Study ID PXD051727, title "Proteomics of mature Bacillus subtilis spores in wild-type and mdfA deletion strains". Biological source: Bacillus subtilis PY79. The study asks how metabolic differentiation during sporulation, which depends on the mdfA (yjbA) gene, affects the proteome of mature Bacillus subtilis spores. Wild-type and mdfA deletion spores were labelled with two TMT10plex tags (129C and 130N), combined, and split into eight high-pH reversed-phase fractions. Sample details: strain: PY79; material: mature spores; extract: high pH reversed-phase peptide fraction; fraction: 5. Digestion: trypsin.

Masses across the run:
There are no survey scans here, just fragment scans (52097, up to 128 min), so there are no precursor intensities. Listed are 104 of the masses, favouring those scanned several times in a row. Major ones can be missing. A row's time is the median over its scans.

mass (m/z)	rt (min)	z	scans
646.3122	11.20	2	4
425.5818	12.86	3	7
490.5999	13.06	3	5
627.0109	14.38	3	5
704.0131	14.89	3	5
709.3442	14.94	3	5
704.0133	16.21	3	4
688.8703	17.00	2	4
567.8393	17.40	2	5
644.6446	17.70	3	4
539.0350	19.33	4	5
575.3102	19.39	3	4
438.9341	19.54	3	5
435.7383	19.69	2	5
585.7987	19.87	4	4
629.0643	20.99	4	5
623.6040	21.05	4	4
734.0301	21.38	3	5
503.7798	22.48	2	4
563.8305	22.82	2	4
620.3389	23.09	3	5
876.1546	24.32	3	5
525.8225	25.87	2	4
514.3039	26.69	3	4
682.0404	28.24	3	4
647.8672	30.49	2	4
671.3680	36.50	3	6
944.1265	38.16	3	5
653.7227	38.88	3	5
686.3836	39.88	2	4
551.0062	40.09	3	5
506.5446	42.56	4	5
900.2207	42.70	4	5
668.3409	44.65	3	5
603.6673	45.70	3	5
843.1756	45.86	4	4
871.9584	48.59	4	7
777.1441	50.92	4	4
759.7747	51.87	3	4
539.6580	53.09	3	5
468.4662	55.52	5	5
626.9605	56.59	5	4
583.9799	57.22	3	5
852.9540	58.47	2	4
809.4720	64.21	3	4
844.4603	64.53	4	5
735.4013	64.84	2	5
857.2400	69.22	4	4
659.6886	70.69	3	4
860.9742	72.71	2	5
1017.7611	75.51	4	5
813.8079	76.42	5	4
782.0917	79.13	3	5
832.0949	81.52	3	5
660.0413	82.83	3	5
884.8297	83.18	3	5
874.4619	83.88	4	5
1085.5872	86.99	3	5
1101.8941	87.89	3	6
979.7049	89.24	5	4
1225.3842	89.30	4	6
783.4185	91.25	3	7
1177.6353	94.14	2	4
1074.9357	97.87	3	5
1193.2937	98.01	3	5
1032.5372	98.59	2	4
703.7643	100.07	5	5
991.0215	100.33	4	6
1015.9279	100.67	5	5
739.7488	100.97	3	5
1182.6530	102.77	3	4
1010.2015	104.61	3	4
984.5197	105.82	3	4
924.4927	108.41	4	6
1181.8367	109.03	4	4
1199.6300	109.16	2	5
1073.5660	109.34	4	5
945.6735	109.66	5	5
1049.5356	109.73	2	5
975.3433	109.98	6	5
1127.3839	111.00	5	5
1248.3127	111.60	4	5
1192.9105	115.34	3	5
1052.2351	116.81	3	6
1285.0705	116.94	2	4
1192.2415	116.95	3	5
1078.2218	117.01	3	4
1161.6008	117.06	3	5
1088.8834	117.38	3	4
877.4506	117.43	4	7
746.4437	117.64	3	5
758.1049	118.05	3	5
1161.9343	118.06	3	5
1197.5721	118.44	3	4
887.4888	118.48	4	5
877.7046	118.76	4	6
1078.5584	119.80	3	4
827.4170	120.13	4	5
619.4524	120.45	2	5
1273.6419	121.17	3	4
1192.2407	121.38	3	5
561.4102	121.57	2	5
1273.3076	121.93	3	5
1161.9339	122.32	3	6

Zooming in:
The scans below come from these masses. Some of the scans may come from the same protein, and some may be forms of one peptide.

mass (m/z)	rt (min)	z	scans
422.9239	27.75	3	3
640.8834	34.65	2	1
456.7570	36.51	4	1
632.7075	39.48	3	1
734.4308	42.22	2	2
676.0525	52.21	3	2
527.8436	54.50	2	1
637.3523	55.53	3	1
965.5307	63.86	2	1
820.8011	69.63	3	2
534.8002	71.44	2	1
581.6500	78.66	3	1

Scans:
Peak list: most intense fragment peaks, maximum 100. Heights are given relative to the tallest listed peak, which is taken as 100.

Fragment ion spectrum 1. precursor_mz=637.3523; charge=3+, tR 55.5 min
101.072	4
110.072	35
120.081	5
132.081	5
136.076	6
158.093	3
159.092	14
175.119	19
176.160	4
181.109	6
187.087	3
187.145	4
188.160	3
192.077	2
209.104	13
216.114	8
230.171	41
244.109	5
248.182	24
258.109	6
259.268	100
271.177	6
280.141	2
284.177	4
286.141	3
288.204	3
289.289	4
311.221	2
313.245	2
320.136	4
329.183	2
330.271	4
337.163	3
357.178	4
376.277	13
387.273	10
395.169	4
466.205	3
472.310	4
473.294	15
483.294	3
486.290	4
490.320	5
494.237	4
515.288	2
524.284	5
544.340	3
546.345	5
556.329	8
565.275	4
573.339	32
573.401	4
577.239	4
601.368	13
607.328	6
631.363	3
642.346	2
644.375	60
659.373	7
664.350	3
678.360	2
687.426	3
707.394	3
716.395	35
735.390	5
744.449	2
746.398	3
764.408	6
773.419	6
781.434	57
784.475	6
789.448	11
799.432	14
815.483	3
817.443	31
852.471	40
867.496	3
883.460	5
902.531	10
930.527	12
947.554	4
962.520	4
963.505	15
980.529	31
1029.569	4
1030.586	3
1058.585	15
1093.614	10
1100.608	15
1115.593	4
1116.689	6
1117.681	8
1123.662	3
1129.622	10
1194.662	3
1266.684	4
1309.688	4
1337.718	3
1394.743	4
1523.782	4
Peptide: GWK(+229.16)DTIQAHAGEVLR - 0.99
Source protein: Laccase (cotA, P07788)
Fragment ions: imm(Q) (101.072) | imm(H) (110.072) | y1-NH3 (158.093) | imm(W) (159.092) | y1 (175.119) | internal AH-CO (181.109) | internal AH (209.104) | a2 (216.114) | whole tag (230.171) | b2 (244.109) | internal AGE (258.109) | y2-NH3 (271.177) | internal AHA (280.141) | internal GEV (286.141) | y2 (288.204) | internal QAH (337.163) | internal AGEV (357.178) | y3 (387.273) | internal HAGE (395.169) | internal K(+229.16)D (473.294) | y5 (573.339) | b3 (601.368) | y6 (644.375) | internal WK(+229.16)D (659.373) | internal K(+229.16)DTI (687.426) | b4 (716.395) | y7-NH3 (764.408) | y7 (781.434) | a5 (789.448) | b5-H2O (799.432) | b5 (817.443) | y8 (852.471) | a6 (902.531) | b6 (930.527) | y9-H2O (962.520) | y9-NH3 (963.505) | y9 (980.529) | a7 (1030.586) | b7 (1058.585) | y10 (1093.614) | b8 (1129.622) | y11 (1194.662) | b9 (1266.684) | y12 (1309.688) | b10 (1337.718) | b11 (1394.743) | b12 (1523.782)

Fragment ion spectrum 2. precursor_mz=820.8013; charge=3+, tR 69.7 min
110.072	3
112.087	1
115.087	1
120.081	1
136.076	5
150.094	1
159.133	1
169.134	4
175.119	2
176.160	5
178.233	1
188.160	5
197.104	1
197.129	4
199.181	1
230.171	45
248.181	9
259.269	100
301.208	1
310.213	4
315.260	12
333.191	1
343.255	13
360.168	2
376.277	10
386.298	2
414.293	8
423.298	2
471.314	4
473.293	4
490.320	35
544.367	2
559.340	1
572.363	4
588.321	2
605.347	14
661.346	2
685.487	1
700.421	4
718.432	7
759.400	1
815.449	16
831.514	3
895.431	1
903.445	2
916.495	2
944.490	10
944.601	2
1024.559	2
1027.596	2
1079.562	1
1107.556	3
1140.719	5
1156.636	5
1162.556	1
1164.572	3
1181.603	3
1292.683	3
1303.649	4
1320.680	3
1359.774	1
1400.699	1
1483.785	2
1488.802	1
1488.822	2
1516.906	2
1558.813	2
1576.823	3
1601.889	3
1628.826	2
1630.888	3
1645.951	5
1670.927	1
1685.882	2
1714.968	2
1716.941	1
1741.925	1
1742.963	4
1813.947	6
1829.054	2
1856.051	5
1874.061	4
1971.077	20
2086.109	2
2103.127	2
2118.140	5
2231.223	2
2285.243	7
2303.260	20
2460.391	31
Peptide: (+229.16)-LAGTQDEYGRPVLLLN(+0.98)NK(+229.16) - 0.99
Source protein: Laccase (cotA, P07788)
Fragment ions: imm(R-NH3) (112.087) | imm(Y) (136.076) | whole tag (230.171) | internal PVL (310.213) | a1 (315.260) | b1 (343.255) | y1 (376.277) | a2 (386.298) | b2 (414.293) | internal PVLL (423.298) | b3 (471.314) | y2-NH3 (473.293) | y2 (490.320) | a4 (544.367) | b4 (572.363) | y3-NH3 (588.321) | y3 (605.347) | b5 (700.421) | y4 (718.432) | b6 (815.449) | y5 (831.514) | a7 (916.495) | b7 (944.490) | y6 (944.601) | a8 (1079.562) | b8 (1107.556) | y8 (1140.719) | b9 (1164.572) | a10 (1292.683) | b10-NH3 (1303.649) | b10 (1320.680) | b11-NH3 (1400.699) | y11 (1516.906) | y12 (1645.951) | a14 (1714.968) | b14 (1742.963) | b15 (1856.051) | b16 (1971.077) | y17 (2118.140) | prec (2460.391)

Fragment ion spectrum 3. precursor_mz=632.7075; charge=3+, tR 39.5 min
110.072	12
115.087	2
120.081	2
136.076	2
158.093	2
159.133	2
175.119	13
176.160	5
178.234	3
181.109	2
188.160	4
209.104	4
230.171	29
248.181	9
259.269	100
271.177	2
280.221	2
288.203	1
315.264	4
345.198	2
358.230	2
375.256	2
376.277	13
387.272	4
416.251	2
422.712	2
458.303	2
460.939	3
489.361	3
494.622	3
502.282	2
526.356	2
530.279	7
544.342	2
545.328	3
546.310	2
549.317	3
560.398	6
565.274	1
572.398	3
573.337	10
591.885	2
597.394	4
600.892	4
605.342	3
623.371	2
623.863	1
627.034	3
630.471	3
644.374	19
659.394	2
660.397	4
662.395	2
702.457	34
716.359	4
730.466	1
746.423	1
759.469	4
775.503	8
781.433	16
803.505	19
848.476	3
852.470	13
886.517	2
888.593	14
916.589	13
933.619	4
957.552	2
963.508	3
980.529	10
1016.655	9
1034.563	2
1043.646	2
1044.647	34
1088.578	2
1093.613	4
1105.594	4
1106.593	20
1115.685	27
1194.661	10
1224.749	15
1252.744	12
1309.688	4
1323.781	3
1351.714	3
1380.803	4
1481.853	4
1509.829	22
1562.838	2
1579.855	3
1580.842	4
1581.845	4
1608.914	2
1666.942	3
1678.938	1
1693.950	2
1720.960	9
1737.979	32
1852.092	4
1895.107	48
Compared with scan 1, this peptide measures about 13.93 Da lighter. The peaks in common include scan 1's y5, y6, y7, y8, y9, y10, y11 and y12. Shifted by that mass: scan 1's b4 to 702.457 (b2 here), b5 to 803.505 (b3 here), b6 to 916.589 (b4 here), b7 to 1044.647 (b5 here), b8 to 1115.685 (b6 here).
Peptide: (+229.16)-K(+229.16)DTIQAHAGEVLR - 0.99
Source protein: Laccase (cotA, P07788)
Fragment ions: imm(H) (110.072) | y1-NH3 (158.093) | y1 (175.119) | whole tag (230.171) | y2-NH3 (271.177) | y2 (288.203) | y3 (387.272) | y5 (573.337) | prec-NH3^3 (627.034) | y6 (644.374) | b8^2 (662.395) | b2 (702.457) | b10-H2O^2 (746.423) | a3 (775.503) | y7 (781.433) | b3 (803.505) | y8 (852.470) | a4 (888.593) | b4 (916.589) | y9-NH3 (963.508) | y9 (980.529) | a5 (1016.655) | b5 (1044.647) | y10 (1093.613) | b6 (1115.685) | y11 (1194.661) | a7 (1224.749) | b7 (1252.744) | y12 (1309.688) | b8 (1323.781) | b9 (1380.803) | b11 (1608.914)

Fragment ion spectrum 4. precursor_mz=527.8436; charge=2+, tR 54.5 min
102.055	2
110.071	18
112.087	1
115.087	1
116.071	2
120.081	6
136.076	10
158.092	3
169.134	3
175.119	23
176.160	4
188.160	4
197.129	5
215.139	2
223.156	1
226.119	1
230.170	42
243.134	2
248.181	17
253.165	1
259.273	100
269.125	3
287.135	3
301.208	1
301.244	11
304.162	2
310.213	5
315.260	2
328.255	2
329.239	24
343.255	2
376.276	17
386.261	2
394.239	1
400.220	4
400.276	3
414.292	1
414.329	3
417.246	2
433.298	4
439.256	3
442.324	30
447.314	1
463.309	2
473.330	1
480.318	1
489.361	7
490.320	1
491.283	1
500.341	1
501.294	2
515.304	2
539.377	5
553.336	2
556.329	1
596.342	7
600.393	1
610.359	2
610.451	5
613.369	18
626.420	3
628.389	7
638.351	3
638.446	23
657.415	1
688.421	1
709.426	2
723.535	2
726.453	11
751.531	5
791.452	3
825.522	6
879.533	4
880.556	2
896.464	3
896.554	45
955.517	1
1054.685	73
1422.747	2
Peptide: (+229.16)-VIPVIER - 0.99
Source protein: Dihydropteroate synthase (sul, P28822)
Fragment ions: imm(E) (102.055) | imm(R-NH3) (112.087) | y1-NH3 (158.092) | y1 (175.119) | whole tag (230.170) | y2-NH3 (287.135) | a1 (301.244) | y2 (304.162) | internal IPV (310.213) | b1 (329.239) | y3-NH3 (400.220) | a2 (414.329) | y3 (417.246) | internal PVIE (439.256) | b2 (442.324) | b3 (539.377) | y5-NH3 (596.342) | a4 (610.451) | y5 (613.369) | b4 (638.446) | y6-NH3 (709.426) | a5 (723.535) | y6 (726.453) | b5 (751.531) | prec (1054.685)

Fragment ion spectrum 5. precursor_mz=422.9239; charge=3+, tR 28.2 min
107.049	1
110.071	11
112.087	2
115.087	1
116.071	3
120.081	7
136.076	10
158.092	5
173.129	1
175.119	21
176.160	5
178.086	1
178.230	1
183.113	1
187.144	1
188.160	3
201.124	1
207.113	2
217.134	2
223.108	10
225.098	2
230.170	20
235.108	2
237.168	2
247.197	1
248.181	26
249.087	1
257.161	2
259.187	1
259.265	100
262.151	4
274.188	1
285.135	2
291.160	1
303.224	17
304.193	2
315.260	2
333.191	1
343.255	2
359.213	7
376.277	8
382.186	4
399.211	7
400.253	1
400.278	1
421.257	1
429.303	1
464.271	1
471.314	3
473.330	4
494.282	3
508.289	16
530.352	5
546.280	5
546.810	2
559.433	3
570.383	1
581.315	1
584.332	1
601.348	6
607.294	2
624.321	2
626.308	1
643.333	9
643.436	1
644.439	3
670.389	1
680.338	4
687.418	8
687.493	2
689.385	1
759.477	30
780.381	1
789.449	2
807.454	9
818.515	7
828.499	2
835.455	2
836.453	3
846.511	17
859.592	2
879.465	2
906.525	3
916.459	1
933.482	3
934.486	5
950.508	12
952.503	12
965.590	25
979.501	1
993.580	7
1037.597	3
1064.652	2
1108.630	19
Peptide: (+229.16)-K(+229.16)GDSFVR - 0.99
Source protein: Putative glycosyltransferase CsbB (csbB, Q45539)
Fragment ions: imm(R-NH3) (112.087) | imm(F) (120.081) | y1-NH3 (158.092) | y1 (175.119) | whole tag (230.170) | y2-NH3 (257.161) | y2 (274.188) | y3 (421.257) | y4 (508.289) | a1 (559.433) | y6 (680.338) | b3 (759.477) | a4 (818.515) | b4-H2O (828.499) | b4 (846.511) | a5 (965.590) | b5 (993.580)

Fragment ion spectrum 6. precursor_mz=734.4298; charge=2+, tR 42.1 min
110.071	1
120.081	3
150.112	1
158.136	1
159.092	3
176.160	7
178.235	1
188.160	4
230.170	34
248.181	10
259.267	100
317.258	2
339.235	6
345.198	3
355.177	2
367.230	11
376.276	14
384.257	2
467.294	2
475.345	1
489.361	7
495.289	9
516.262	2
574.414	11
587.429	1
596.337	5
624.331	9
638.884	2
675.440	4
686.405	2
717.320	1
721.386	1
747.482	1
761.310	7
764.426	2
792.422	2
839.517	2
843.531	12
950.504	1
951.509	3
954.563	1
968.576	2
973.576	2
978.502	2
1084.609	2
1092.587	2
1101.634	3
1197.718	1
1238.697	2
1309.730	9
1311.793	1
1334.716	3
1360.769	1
Peptide: (+229.16)-HQEPAWLK(+229.16) picked at isotope +1 - 0.99
Source protein: Iron-sulfur cluster assembly protein SufD (sufD, O32165)
Fragment ions: imm(H) (110.071) | imm(W) (159.092) | whole tag (230.170) | a1 (339.235) | internal PAW (355.177) | b1 (367.230) | y1 (376.276) | a2 (467.294) | y2 (489.361) | b2 (495.289) | a3 (596.337) | b3 (624.331) | y3 (675.440) | b4 (721.386) | a5 (764.426) | b5 (792.422) | y5 (843.531) | a6 (950.504) | a6 M+1 (951.509) | y6-H2O (954.563) | b6 (978.502)

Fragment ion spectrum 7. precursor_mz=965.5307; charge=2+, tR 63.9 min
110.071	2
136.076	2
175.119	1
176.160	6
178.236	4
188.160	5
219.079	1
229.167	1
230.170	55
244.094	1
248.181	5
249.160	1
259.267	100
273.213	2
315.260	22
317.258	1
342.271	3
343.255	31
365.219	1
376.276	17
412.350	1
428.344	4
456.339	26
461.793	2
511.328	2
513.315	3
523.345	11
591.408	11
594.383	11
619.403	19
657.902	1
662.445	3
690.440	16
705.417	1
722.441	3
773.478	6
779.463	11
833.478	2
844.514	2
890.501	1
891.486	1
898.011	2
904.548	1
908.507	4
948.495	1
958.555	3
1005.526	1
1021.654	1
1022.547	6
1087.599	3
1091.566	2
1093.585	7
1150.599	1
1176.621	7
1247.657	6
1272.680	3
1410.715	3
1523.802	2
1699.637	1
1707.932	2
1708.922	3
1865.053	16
Peptide: (+229.16)-ILYAM(+15.99)ANEGQAFK(+229.16) - 0.99
Source protein: Amino-acid permease RocE (rocE, P39137)
Fragment ions: imm(Y) (136.076) | internal AM(+15.99) (219.079) | whole tag (230.170) | internal NE (244.094) | a1 (315.260) | b1 (343.255) | y1 (376.276) | a2 (428.344) | b2 (456.339) | y2 (523.345) | a3 (591.408) | y3 (594.383) | b3 (619.403) | a4 (662.445) | b4 (690.440) | y4-NH3 (705.417) | y4 (722.441) | b5-CH4SO (773.478) | y5 (779.463) | b6-CH4SO (844.514) | b6-H2O (890.501) | y6-NH3 (891.486) | b6 (908.507) | b7-CH4SO (958.555) | b7-NH3 (1005.526) | b7 (1022.547) | b8-CH4SO (1087.599) | y8 (1093.585) | y9-CH4SO (1176.621) | y10-CH4SO (1247.657) | b10-CH4SO (1272.680) | y11-CH4SO (1410.715) | y12-CH4SO (1523.802)

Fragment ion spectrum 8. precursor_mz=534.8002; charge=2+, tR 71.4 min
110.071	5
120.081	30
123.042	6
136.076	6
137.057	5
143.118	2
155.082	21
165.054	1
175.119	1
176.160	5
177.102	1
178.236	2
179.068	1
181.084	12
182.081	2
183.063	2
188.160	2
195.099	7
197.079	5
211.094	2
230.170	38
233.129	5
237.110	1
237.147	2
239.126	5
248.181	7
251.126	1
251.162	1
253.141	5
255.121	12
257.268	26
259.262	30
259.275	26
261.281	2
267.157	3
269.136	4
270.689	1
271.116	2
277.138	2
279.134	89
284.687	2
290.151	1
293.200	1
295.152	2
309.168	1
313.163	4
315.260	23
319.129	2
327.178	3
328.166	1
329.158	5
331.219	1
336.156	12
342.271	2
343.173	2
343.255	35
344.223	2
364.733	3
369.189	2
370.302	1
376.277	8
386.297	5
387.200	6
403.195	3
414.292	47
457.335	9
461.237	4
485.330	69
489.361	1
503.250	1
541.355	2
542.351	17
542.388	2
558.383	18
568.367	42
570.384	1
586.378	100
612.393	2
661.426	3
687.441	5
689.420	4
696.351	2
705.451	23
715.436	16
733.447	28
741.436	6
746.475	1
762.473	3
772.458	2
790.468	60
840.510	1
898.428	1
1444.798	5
Peptide: (+229.16)-IAATFGPY - 0.99
Source protein: Laccase (cotA, P07788)
Fragment ions: imm(F) (120.081) | imm(Y) (136.076) | internal GP (155.082) | y1 (182.081) | whole tag (230.170) | y2 (279.134) | a1 (315.260) | y3 (336.156) | b1 (343.255) | a2 (386.297) | b2 (414.292) | a3 (457.335) | b3 (485.330) | a4 (558.383) | b4-H2O (568.367) | b4 (586.378) | a5 (705.451) | b5-H2O (715.436) | b5 (733.447) | a6 (762.473) | b6-H2O (772.458) | b6 (790.468)

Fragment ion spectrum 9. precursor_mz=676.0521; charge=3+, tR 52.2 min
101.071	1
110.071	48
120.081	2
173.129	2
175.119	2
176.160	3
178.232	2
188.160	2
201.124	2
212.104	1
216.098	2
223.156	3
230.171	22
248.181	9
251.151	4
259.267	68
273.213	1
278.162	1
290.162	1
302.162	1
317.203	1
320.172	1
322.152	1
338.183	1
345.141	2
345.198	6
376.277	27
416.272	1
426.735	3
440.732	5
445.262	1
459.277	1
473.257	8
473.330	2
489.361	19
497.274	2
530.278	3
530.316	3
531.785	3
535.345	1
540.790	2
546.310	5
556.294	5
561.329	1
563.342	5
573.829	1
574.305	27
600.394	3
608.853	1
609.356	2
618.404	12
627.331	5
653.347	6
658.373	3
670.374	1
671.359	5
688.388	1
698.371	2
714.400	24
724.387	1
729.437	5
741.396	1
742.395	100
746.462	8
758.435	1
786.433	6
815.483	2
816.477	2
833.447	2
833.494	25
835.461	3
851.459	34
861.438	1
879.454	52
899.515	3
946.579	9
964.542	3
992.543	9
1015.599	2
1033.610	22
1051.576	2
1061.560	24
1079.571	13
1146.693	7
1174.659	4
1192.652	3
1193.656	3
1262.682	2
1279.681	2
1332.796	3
Peptide: (+229.16)-DQTPAHLSLSQELK(+229.16) picked at isotope +1 - 0.99
Source protein: Iron-sulfur cluster assembly protein SufD (sufD, O32165)
Fragment ions: imm(Q) (101.071) | imm(H) (110.071) | internal LS-CO (173.129) | internal LS (201.124) | internal SQ (216.098) | internal HL-CO (223.156) | whole tag (230.171) | internal HL (251.151) | a1 (317.203) | internal HLS-H2O (320.172) | internal HLS (338.183) | internal SQE (345.141) | b1 (345.198) | y1 (376.277) | a2 (445.262) | b2 (473.257) | y2 (489.361) | a3 (546.310) | b3-H2O (556.294) | b3 (574.305) | y3-H2O (600.394) | y3 (618.404) | b4-H2O (653.347) | b4 (671.359) | a5 (714.400) | b5-H2O (724.387) | y4-NH3 (729.437) | b5 (742.395) | y4 (746.462) | y5-H2O (815.483) | y5 (833.494) | a6 (851.459) | b6-H2O (861.438) | b6 (879.454) | y6 (946.579) | a7 (964.542) | b7 (992.543) | y7-H2O (1015.599) | y7 (1033.610) | a8 (1051.576) | b8-H2O (1061.560) | b8 (1079.571) | y8 (1146.693) | b9 (1192.652) | b9 M+1 (1193.656) | b10 (1279.681)

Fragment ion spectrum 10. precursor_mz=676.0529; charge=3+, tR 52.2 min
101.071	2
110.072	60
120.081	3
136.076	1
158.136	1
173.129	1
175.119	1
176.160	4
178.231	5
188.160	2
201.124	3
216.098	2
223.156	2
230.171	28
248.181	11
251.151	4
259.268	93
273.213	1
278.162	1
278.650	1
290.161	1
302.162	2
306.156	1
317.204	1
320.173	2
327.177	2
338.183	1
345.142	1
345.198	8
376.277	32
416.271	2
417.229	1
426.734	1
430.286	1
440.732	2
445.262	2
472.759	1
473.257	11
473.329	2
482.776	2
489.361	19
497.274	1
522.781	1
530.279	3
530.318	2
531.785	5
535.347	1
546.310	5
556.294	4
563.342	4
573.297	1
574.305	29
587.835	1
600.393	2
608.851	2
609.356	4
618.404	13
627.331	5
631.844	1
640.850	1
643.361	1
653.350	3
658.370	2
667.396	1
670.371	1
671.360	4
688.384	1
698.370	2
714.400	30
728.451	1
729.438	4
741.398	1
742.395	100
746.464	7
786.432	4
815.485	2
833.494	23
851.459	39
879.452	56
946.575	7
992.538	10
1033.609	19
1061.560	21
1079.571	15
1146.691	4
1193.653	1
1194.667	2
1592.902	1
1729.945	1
Peptide: (+229.16)-DQTPAHLSLSQELK(+229.16) picked at isotope +1 - 0.99
Source protein: Iron-sulfur cluster assembly protein SufD (sufD, O32165)
Fragment ions: imm(Q) (101.071) | imm(H) (110.072) | internal LS-CO (173.129) | internal LS (201.124) | internal SQ (216.098) | internal HL-CO (223.156) | whole tag (230.171) | internal HL (251.151) | internal PAH (306.156) | a1 (317.204) | internal HLS-H2O (320.173) | internal HLS (338.183) | internal SQE (345.142) | b1 (345.198) | y1 (376.277) | a2 (445.262) | b2 (473.257) | y2 (489.361) | a3 (546.310) | b3-H2O (556.294) | b3 (574.305) | y3-H2O (600.393) | y3 (618.404) | a4 (643.361) | b4-H2O (653.350) | b4 (671.360) | a5 (714.400) | y4-H2O (728.451) | y4-NH3 (729.438) | b5 (742.395) | y4 (746.464) | y5-H2O (815.485) | y5 (833.494) | a6 (851.459) | b6 (879.452) | y6 (946.575) | b7 (992.538) | y7 (1033.609) | b8-H2O (1061.560) | b8 (1079.571) | y8 (1146.691)

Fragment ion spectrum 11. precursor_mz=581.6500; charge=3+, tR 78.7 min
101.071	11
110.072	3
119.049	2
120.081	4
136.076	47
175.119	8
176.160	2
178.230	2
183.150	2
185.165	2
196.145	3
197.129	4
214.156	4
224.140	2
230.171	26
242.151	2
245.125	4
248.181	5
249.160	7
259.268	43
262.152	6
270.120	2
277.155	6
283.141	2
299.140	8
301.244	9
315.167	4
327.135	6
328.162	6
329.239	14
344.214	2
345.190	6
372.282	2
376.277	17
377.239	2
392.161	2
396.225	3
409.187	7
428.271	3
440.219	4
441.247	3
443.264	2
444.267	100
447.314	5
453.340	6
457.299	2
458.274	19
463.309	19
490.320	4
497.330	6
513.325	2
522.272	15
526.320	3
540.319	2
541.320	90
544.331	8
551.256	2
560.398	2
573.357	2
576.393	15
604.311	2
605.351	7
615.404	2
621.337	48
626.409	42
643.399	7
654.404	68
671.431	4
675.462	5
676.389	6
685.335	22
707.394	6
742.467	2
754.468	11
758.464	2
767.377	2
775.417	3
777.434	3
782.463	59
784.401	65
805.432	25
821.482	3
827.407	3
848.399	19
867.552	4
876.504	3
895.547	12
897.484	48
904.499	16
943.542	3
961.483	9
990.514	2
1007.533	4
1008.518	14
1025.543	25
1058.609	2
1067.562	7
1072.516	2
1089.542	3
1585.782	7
Peptide: (+229.16)-VDPIQLYYLM(+15.99)SR - 0.99
Source protein: Iron-sulfur cluster assembly protein SufD (sufD, O32165)
Fragment ions: imm(Q) (101.071) | imm(Y) (136.076) | y1 (175.119) | internal IQ-CO (214.156) | whole tag (230.171) | internal IQ (242.151) | y2-NH3 (245.125) | internal LY-CO (249.160) | y2 (262.152) | internal LY (277.155) | internal YY-CO (299.140) | a1 (301.244) | internal YY (327.135) | b1 (329.239) | y3-CH4SO (345.190) | y3-NH3 (392.161) | y3 (409.187) | internal LYY (440.219) | b2 (444.267) | y4-CH4SO (458.274) | a3 (513.325) | y4 (522.272) | b3 (541.320) | y5-CH4SO (621.337) | a4 (626.409) | b4 (654.404) | y5 (685.335) | a5 (754.468) | b5 (782.463) | y6-CH4SO (784.401) | y6 (848.399) | a6 (867.552) | b6 (895.547) | y7-CH4SO (897.484) | y7 (961.483) | y8-CH4SO (1025.543) | b7 (1058.609) | y8-NH3 (1072.516) | y8 (1089.542)

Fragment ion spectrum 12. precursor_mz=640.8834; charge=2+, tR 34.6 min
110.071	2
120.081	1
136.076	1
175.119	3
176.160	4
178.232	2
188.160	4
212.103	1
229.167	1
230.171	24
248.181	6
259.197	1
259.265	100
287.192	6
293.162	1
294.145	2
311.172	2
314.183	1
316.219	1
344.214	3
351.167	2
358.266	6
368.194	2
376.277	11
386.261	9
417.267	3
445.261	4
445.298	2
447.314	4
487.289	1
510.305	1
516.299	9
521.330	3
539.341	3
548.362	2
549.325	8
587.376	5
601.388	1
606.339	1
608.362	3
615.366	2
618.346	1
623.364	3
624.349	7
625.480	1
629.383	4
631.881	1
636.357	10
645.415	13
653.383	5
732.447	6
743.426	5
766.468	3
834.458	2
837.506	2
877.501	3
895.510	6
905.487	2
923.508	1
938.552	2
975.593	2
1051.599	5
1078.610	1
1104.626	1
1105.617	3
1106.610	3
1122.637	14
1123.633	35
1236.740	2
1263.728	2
Peptide: (+229.16)-GVYSPTAK(+229.16) - 0.99
Source protein: Uncharacterized HTH-type transcriptional regulator YurK (yurK, O32152)
Fragment ions: imm(Y) (136.076) | whole tag (230.171) | a1 (259.197) | b1 (287.192) | a2 (358.266) | y1 (376.277) | b2 (386.261) | y2 (447.314) | a3 (521.330) | y3 (548.362) | b3 (549.325) | a4 (608.362) | b4-H2O (618.346) | prec-H2O^2 (631.881) | b4 (636.357) | y4 (645.415) | y5 (732.447) | b6 (834.458) | y6-H2O (877.501) | y6 (895.510) | b7 (905.487)
Apparently also in the isolation window: (+229.16)-NTAINYK(+229.16) [z=2] - b2 (445.261) | b3 (516.299) | y2 (539.341) | b4 (629.383) | y3 (653.383) | b5 (743.426) | y4 (766.468) | y5 (837.506) | y6 (938.552)

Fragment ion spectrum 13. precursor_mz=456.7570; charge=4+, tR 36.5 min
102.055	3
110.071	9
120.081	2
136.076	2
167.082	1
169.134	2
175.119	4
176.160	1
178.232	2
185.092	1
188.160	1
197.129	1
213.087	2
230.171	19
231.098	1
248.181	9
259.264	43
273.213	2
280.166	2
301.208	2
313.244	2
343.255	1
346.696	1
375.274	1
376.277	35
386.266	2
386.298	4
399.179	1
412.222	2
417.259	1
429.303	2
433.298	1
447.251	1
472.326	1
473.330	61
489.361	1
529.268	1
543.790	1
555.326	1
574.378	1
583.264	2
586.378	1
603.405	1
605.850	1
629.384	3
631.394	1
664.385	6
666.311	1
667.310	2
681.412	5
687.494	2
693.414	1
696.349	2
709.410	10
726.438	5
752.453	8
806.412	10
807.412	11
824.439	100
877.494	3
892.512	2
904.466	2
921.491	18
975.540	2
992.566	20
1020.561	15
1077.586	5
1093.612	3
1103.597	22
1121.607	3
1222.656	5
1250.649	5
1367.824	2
Peptide: (+229.16)-RWHDPVTETPK(+229.16) - 0.90
Source protein: Laccase (cotA, P07788)
Fragment ions: imm(E) (102.055) | imm(H) (110.071) | internal PV-CO (169.134) | internal DP-CO (185.092) | internal PV (197.129) | internal DP (213.087) | whole tag (230.171) | internal TE (231.098) | b3-NH3^2 (346.696) | y1 (376.277) | y2 (473.330) | b2-NH3 (555.326) | y3 (574.378) | a3 (681.412) | b3 (709.410) | b4-NH3 (807.412) | b4 (824.439) | b5-NH3 (904.466) | b5 (921.491) | a6 (992.566) | b6 (1020.561) | a7 (1093.612) | b7-H2O (1103.597) | b7 (1121.607) | a8 (1222.656) | b8 (1250.649)

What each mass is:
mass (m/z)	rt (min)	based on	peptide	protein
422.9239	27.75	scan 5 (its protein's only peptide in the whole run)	(+229.16)-K(+229.16)GDSFVR	csbB (rests on one peptide)
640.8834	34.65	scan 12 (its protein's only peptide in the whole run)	(+229.16)-GVYSPTAK(+229.16)	yurK (rests on one peptide)
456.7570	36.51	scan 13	(+229.16)-RWHDPVTETPK(+229.16)	cotA
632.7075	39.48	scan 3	(+229.16)-K(+229.16)DTIQAHAGEVLR	cotA
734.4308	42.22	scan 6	(+229.16)-HQEPAWLK(+229.16) picked at isotope +1	sufD
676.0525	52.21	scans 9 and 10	(+229.16)-DQTPAHLSLSQELK(+229.16) picked at isotope +1	sufD
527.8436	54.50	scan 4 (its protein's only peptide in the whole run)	(+229.16)-VIPVIER	sul (rests on one peptide)
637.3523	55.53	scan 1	GWK(+229.16)DTIQAHAGEVLR	cotA
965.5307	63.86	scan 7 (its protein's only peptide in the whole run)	(+229.16)-ILYAM(+15.99)ANEGQAFK(+229.16)	rocE (rests on one peptide)
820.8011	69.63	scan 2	(+229.16)-LAGTQDEYGRPVLLLN(+0.98)NK(+229.16)	cotA
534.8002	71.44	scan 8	(+229.16)-IAATFGPY	cotA
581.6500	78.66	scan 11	(+229.16)-VDPIQLYYLM(+15.99)SR	sufD

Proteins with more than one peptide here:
- Scans 1, 2, 3, 8 and 13: 5 peptides of Laccase (cotA, P07788). These scans cover residues 374-402 and 462-484 of its 513 residues.
- Scans 6, 9, 10 and 11: 3 peptides of Iron-sulfur cluster assembly protein SufD (sufD, O32165). These scans cover residues 21-28, 97-110 and 385-396 of its 437 residues.